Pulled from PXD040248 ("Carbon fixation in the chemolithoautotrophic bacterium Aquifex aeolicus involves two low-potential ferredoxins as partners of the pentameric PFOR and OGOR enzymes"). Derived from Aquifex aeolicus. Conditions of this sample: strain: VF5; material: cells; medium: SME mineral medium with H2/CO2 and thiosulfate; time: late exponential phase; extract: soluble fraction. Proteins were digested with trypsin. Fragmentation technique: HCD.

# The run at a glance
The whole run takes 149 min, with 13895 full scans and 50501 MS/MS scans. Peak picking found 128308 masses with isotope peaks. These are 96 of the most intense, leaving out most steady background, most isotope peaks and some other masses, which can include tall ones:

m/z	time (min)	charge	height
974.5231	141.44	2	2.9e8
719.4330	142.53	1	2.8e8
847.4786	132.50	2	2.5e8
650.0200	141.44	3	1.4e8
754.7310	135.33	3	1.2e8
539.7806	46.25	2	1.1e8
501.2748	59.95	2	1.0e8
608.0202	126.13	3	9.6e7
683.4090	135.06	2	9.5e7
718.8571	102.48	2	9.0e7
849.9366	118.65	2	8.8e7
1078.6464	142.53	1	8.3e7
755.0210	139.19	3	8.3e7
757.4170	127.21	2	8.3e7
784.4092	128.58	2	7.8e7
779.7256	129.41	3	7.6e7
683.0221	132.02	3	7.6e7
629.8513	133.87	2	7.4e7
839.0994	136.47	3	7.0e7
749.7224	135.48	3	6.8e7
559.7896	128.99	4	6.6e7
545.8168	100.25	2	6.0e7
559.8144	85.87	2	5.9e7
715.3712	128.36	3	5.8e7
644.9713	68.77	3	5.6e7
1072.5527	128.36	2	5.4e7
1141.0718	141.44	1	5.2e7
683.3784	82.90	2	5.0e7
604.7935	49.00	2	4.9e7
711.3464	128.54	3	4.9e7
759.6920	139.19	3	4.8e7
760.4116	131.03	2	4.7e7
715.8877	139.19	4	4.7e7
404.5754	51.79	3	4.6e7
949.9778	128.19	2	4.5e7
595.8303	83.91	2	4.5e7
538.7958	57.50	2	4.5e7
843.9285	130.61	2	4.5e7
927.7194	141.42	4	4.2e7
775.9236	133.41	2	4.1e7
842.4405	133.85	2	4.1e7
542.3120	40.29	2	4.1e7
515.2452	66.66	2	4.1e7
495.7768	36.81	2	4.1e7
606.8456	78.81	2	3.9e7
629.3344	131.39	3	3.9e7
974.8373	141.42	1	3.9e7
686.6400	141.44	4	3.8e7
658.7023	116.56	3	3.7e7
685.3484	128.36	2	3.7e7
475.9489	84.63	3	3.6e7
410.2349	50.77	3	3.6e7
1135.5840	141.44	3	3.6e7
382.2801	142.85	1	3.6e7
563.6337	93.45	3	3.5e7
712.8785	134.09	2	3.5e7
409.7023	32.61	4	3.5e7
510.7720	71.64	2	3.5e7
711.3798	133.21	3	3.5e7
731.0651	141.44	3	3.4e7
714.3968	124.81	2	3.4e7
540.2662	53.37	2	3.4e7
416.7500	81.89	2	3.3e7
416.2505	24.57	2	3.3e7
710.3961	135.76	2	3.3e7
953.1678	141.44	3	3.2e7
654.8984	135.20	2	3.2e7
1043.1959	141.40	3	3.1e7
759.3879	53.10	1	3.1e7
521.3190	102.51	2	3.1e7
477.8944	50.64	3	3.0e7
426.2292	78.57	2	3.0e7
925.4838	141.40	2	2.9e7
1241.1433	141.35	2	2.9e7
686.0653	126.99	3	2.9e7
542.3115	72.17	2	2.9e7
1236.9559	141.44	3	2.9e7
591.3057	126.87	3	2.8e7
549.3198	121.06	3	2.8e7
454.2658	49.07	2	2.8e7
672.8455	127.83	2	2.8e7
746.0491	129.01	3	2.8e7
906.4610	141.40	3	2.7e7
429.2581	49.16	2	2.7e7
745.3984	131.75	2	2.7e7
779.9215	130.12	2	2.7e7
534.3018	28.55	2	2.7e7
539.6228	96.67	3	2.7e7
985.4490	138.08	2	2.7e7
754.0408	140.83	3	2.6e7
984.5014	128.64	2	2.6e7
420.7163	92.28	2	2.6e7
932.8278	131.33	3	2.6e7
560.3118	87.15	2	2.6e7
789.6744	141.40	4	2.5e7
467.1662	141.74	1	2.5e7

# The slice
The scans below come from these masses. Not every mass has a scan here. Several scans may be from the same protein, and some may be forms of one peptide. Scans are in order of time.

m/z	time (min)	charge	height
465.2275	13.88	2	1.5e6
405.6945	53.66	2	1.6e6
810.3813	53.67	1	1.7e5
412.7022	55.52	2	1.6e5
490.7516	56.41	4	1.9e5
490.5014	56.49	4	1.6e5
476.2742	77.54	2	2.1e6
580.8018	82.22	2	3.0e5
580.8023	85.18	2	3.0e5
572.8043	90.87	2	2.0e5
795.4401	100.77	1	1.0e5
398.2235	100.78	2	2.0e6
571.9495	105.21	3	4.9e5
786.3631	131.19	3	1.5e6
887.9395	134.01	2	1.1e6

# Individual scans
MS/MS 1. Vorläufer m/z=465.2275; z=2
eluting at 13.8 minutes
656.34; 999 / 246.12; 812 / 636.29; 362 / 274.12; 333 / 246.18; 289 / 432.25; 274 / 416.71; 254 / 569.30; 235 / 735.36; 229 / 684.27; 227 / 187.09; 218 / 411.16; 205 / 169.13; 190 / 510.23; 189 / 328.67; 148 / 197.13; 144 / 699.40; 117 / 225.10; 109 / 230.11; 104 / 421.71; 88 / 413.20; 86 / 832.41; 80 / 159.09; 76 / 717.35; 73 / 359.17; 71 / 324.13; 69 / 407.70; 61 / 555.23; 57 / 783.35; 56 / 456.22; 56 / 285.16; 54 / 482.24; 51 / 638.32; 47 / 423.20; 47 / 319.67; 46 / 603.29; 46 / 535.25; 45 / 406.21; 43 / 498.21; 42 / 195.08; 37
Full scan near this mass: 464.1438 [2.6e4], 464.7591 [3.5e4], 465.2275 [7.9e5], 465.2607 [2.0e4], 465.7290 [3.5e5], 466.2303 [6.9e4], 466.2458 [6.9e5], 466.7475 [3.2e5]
Peptide call: SWSHGEVK
Confidence in the match: confident, 99%
Peak annotations: y6 at 656.34, a2 at 246.12, b2 at 274.12, y2 at 246.18, y4 at 432.25, y5 at 569.30, b6 at 684.27, internal-SHGE at 411.16, y6 2+ at 328.67, internal-SH at 225.10, y7 2+ at 421.71, y7-NH3 2+ at 413.20, imm W at 159.09, internal-HGE at 324.13, b5 at 555.23, b7 at 783.35, precursor-H2O 2+ at 456.22, y5 2+ at 285.16, y6-H2O at 638.32, internal-HGEV at 423.20, y6-H2O 2+ at 319.67, b4 at 498.21

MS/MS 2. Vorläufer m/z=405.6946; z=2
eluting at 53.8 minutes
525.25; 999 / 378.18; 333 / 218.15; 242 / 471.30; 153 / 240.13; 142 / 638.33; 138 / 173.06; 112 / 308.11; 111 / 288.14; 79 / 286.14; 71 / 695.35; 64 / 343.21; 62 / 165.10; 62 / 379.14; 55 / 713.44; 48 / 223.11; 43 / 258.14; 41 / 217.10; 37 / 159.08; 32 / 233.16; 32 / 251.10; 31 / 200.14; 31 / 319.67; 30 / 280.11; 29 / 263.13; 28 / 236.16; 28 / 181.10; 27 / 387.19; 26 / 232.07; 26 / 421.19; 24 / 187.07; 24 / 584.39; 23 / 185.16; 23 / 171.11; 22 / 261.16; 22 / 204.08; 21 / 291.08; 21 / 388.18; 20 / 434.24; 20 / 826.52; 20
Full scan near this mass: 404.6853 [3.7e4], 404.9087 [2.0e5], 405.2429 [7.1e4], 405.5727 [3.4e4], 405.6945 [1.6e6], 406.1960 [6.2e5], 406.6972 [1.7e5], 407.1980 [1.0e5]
Peptide call: DGLFC(cam)AK
Confidence in the match: confident, 99%
Peak annotations: y4 at 525.25, y3 at 378.18, y2 at 218.15, y5 at 638.33, b2 at 173.06, internal-FC(cam) at 308.11, b3 at 286.14, y6 at 695.35, internal-FC(cam)A at 379.14, a3 at 258.14, internal-LF-CO at 233.16, y2-H2O at 200.14, y5 2+ at 319.67, internal-FC(cam)-CO at 280.11, y4 2+ at 263.13, internal-C(cam)A at 232.07, internal-LFC(cam) at 421.19, internal-GL at 171.11, internal-LF at 261.16, internal-C(cam)A-CO at 204.08

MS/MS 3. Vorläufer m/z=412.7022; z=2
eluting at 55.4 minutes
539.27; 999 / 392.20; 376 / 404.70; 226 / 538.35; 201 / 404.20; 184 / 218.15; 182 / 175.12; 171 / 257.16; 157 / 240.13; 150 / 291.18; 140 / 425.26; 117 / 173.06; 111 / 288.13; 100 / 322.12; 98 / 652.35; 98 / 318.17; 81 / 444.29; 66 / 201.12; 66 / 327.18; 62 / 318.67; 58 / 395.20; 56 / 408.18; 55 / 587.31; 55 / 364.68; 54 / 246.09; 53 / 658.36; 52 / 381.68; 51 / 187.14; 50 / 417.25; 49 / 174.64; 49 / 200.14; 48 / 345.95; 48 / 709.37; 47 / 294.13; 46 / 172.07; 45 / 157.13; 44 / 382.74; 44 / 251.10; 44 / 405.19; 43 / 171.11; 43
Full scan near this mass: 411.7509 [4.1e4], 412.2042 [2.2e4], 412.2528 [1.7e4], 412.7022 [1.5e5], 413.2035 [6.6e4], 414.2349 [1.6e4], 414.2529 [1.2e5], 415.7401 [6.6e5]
Against scan 2, this peptide measures about 14.02 Da heavier. Shared peaks include that scan's b2 and y2. Moved by the same mass: scan 2's y3 to 392.20, y4 to 539.27, y5 to 652.35, y6 to 709.37.
Peptide call: DGLFC(pam)AK
Confidence in the match: leaning, 75%
Peak annotations: y4 at 539.27, y3 at 392.20, y2 at 218.15, b2 at 173.06, internal-FC(pam) at 322.12, y5 at 652.35, y2-NH3 at 201.12, internal-C(pam)A at 246.09, y2-H2O at 200.14, y6 at 709.37, internal-FC(pam)-CO at 294.13, internal-GL at 171.11

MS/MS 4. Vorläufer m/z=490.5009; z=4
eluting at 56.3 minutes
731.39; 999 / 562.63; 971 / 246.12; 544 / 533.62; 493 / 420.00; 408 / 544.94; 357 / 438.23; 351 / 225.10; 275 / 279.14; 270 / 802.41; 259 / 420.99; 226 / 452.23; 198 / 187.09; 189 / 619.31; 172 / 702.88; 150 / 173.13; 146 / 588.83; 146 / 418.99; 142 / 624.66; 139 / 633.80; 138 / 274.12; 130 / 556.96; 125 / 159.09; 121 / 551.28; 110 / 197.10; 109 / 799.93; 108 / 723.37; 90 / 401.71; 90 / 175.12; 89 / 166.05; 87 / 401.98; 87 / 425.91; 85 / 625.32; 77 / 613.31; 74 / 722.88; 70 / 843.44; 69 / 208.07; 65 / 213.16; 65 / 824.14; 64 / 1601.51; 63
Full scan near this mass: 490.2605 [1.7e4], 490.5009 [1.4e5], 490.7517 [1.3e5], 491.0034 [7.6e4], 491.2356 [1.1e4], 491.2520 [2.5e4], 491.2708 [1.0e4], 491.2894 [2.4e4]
Against scan 1, the neutral mass is about 1029.53 Da heavier. Recurring here: scan 1's b2. Shifted by that mass, divided by the ion's charge: that scan's y5 2+ to 799.93 (y13 2+ here), y6 2+ to 843.44 (y14 2+ here).
Peptide call: SWSHGEVKRPETLNYR
Confidence in the match: confident, 99%
Peak annotations: y12 2+ at 731.39, y14 3+ at 562.63, a2 at 246.12, y13 3+ at 533.62, internal-SH at 225.10, y3 at 452.23, y11 2+ at 702.88, y9 2+ at 588.83, y15 3+ at 624.66, b2 at 274.12, imm W at 159.09, internal-SH-CO at 197.10, y13 2+ at 799.93, y1 at 175.12, y10 3+ at 425.91, y12-NH3 2+ at 722.88, y14 2+ at 843.44

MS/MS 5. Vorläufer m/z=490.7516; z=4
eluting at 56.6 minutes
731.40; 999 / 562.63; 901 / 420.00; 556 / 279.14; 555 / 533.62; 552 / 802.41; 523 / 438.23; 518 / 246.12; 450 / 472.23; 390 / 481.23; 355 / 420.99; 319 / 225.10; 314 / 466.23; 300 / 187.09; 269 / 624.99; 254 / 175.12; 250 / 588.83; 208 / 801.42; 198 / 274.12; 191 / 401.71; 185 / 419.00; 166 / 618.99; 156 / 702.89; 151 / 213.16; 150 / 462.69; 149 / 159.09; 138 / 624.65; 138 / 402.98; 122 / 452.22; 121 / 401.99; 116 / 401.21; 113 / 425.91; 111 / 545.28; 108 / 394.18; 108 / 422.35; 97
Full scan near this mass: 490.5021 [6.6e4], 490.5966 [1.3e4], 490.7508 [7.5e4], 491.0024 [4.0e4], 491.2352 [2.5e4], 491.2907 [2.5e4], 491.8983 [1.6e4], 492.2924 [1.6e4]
Peptide call: SWSHGEVKRPETLNYR selected as M+1
Confidence in the match: confident, 99%
Peak annotations: y12 2+ at 731.40, y14 3+ at 562.63, y13 3+ at 533.62, b14-H2O 2+ at 802.41, a2 at 246.12, internal-SH at 225.10, y15 3+ M+1 at 624.99, y1 at 175.12, y9 2+ at 588.83, b2 at 274.12, y11 2+ at 702.89, imm W at 159.09, y15 3+ at 624.65, y3 at 452.22, y10 3+ at 425.91

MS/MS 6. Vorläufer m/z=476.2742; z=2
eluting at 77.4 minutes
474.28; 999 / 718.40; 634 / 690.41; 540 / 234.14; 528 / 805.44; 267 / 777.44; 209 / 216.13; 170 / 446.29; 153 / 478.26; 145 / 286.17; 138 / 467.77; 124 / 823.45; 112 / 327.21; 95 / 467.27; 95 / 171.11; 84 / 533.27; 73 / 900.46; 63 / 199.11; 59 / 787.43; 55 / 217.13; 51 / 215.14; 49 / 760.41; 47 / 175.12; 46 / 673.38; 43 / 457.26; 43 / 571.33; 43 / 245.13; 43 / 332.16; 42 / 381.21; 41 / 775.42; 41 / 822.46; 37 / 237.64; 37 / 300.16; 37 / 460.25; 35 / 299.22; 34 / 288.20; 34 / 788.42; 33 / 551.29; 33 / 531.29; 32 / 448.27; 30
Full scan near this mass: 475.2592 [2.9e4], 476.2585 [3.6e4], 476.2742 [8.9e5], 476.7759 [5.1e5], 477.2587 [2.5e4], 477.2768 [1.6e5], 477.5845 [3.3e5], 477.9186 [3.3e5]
Peptide call: RGIFPFSK
Confidence in the match: confident, 99%
Peak annotations: b4 at 474.28, b6 at 718.40, a6 at 690.41, y2 at 234.14, b7 at 805.44, a7 at 777.44, y2-H2O at 216.13, a4 at 446.29, y4 at 478.26, b5 2+ at 286.17, b3 at 327.21, precursor-H2O 2+ at 467.27, internal-GI at 171.11, b7-H2O at 787.43, internal-FP-CO at 217.13, b4-NH3 at 457.26, b5 at 571.33, internal-FP at 245.13, internal-PFS at 332.16, y3 at 381.21, b4 2+ at 237.64, y4-H2O at 460.25, a3 at 299.22

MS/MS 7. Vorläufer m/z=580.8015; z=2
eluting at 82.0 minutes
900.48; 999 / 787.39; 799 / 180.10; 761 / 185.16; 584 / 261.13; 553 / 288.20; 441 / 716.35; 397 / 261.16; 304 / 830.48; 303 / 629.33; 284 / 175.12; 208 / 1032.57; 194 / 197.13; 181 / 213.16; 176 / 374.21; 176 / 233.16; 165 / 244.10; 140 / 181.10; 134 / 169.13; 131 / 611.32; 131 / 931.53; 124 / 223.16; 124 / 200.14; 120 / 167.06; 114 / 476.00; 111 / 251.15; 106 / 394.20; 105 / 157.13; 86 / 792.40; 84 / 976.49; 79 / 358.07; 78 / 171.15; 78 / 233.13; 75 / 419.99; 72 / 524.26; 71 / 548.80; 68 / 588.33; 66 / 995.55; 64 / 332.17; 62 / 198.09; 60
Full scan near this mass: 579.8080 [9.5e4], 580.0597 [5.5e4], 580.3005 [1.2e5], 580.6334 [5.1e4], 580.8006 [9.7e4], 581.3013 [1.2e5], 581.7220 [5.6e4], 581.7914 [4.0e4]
Peptide call: LM(ox)LASPEDIR
Confidence in the match: confident, 99%
Peak annotations: y8 at 900.48, y7 at 787.39, b2 at 261.13, y2 at 288.20, y6 at 716.35, b6 at 629.33, y1 at 175.12, b2-CH4SO at 197.13, b3 at 374.21, b6-H2O at 611.32, y7 2+ at 394.20, a2 at 233.13, y9 2+ at 524.26, precursor-CH4SO 2+ at 548.80, internal-M(ox)LA at 332.17

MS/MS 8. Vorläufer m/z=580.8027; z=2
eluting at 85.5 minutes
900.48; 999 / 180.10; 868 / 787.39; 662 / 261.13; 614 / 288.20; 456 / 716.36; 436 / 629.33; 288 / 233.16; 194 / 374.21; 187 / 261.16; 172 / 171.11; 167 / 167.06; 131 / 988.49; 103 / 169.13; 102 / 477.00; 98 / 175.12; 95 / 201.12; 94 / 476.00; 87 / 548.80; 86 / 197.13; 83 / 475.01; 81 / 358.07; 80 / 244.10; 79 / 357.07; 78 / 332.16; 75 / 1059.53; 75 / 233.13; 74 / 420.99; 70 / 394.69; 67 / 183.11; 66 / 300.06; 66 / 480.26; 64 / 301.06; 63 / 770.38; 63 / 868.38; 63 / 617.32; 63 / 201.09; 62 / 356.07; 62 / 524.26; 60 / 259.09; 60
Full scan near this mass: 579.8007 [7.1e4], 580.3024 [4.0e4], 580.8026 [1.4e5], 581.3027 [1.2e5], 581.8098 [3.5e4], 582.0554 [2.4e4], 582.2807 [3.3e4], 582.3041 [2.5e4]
Same precursor as scan 7, but 4 min later. The peaks in common include scan 7's b2, b3, y1, y2, y6, y7, y8 and y9 2+.
Peptide call: LM(ox)LASPEDIR
Confidence in the match: confident, 99%
Peak annotations: y8 at 900.48, y7 at 787.39, b2 at 261.13, y2 at 288.20, y6 at 716.36, b3 at 374.21, y1 at 175.12, precursor-CH4SO 2+ at 548.80, b2-CH4SO at 197.13, internal-M(ox)LA at 332.16, a2 at 233.13, y9 2+ at 524.26
Further peaks fit a co-eluting peptide: VAEELHWFK [z=2] - b2 at 171.11, y3 at 480.26, y4 at 617.32, y7 at 988.49, y8 at 1059.53

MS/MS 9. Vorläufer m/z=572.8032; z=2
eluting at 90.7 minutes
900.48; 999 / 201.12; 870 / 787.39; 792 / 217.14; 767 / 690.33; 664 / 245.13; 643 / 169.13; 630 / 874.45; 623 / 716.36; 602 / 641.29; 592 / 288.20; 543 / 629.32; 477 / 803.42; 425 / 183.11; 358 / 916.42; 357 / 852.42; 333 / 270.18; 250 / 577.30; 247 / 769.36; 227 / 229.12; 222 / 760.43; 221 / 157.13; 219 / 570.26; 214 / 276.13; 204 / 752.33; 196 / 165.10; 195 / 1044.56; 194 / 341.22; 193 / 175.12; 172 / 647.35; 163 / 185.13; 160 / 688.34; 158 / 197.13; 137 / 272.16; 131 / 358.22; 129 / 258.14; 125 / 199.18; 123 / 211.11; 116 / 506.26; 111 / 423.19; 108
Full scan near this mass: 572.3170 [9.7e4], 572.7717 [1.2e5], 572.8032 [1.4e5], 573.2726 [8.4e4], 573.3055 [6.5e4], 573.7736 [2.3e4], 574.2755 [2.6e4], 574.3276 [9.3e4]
Compared with scan 7, the neutral mass is about 16.00 Da lighter. The peaks in common include scan 7's y1, y2, y6, y7 and y8. Shifted by that mass: scan 7's b2 to 245.13, b3 to 358.22.
Peptide call: LMLASPEDIR
Confidence in the match: confident, 99%
Peak annotations: y8 at 900.48, y7 at 787.39, a2 at 217.14, b2 at 245.13, y6 at 716.36, y2 at 288.20, y5 at 629.32, y1 at 175.12, internal-LAS at 272.16, b3 at 358.22
Further peaks fit a co-eluting peptide: VGLAIGDEELK [z=2] - b3 at 270.18, b4 at 341.22, y6 at 690.33, y7 at 803.42, y8 at 874.45, y10 at 1044.56

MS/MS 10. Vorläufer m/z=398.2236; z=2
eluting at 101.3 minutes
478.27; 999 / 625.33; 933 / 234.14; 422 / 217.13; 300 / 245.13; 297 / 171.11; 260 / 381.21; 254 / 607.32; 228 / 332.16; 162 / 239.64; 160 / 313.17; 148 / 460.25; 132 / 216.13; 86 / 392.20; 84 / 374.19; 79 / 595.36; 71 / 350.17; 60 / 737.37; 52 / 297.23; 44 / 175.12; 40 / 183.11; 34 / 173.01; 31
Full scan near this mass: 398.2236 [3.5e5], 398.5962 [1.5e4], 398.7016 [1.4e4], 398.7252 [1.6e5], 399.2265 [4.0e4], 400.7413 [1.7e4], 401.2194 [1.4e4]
Relative to scan 6, this peptide measures about 156.10 Da lighter. The peaks in common include scan 6's y2, y3 and y4. Moved by the same mass: that scan's b3 to 171.11 (b2 here).
Peptide call: GIFPFSK
Confidence in the match: confident, 99%
Peak annotations: y4 at 478.27, y5 at 625.33, y2 at 234.14, internal-FP-CO at 217.13, internal-FP at 245.13, b2 at 171.11, y3 at 381.21, y5-H2O at 607.32, internal-PFS at 332.16, y4 2+ at 239.64, y5 2+ at 313.17, y4-H2O at 460.25, y2-H2O at 216.13, internal-FPF at 392.20

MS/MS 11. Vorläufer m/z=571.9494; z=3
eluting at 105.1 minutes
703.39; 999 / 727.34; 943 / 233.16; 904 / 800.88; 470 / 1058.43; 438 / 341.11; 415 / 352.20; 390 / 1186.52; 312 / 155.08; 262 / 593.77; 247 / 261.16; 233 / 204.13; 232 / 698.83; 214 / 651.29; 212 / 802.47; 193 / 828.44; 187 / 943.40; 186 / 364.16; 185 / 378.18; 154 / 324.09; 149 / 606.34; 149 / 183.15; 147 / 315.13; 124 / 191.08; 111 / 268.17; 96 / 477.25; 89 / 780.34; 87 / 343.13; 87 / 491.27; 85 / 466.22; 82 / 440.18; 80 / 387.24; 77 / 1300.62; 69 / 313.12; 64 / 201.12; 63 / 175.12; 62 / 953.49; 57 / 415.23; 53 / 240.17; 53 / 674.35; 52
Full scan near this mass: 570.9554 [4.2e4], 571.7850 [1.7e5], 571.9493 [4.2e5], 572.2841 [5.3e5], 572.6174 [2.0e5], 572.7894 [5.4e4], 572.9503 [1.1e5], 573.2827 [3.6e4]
Peptide call: IFGPIKDYEC(pam)LC(cam)GK
Confidence in the match: fairly confident, 90%
Peak annotations: y12 2+ at 727.34, a2 at 233.16, y13 2+ at 800.88, y8 at 1058.43, y9 at 1186.52, internal-GP at 155.08, y9 2+ at 593.77, b2 at 261.16, y2 at 204.13, y11 2+ at 698.83, y5 at 651.29, y7 at 943.40, y3 at 364.16, internal-GPI at 268.17, y4 at 477.25, y6 at 780.34, y11 3+ at 466.22, a4 at 387.24, b4 at 415.23

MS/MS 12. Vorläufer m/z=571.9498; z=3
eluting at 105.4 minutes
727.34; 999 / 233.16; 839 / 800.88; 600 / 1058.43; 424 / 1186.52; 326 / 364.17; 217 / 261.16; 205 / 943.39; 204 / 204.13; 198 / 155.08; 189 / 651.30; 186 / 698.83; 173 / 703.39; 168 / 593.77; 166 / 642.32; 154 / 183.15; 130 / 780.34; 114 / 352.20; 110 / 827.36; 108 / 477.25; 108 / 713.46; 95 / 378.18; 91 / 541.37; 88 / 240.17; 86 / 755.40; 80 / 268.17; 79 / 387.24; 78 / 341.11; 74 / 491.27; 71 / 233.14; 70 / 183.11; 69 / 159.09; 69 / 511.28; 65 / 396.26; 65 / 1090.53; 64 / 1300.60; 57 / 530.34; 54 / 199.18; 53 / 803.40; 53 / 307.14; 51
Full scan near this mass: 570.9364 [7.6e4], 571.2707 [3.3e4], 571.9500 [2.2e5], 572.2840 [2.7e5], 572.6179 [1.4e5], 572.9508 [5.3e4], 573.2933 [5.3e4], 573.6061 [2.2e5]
Same precursor as scan 11 and at about the same time. Shared peaks include scan 11's y6, y7, y8, y9, y9 2+, y11 2+, y12 2+ and y13 2+.
Peptide call: IFGPIKDYEC(pam)LC(cam)GK
Confidence in the match: fairly confident, 90%
Peak annotations: y12 2+ at 727.34, a2 at 233.16, y13 2+ at 800.88, y8 at 1058.43, y9 at 1186.52, y3 at 364.17, b2 at 261.16, y7 at 943.39, y2 at 204.13, internal-GP at 155.08, y5 at 651.30, y11 2+ at 698.83, y9 2+ at 593.77, y6 at 780.34, y4 at 477.25, internal-GPI at 268.17, internal-GPIK at 396.26

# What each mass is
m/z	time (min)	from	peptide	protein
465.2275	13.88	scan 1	SWSHGEVK	rpoC
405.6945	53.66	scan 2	DGLFC(cam)AK	rpoC
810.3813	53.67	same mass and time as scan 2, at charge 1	DGLFC(cam)AK	rpoC
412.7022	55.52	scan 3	DGLFC(pam)AK (uncertain)	rpoC, if the peptide is right
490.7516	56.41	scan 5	SWSHGEVKRPETLNYR selected as M+1	rpoC
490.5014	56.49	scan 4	SWSHGEVKRPETLNYR	rpoC
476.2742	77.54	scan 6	RGIFPFSK	rpoC
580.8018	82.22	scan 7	LM(ox)LASPEDIR	rpoC
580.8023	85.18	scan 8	LM(ox)LASPEDIR	rpoC
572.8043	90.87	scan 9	LMLASPEDIR	rpoC
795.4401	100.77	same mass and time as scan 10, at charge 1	GIFPFSK	rpoC
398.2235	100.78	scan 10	GIFPFSK	rpoC
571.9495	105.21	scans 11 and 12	IFGPIKDYEC(pam)LC(cam)GK	rpoC
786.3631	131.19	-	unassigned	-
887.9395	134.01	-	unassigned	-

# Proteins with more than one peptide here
- Scans 1, 2, 4, 5, 6, 7, 8, 9, 10, 11 and 12: 7 peptides of DNA-directed RNA polymerase subunit beta' (rpoC, O67763). These scans cover residues 6-13, 16-41 and 48-68 of its 1574 residues. Scan 3 may belong here too.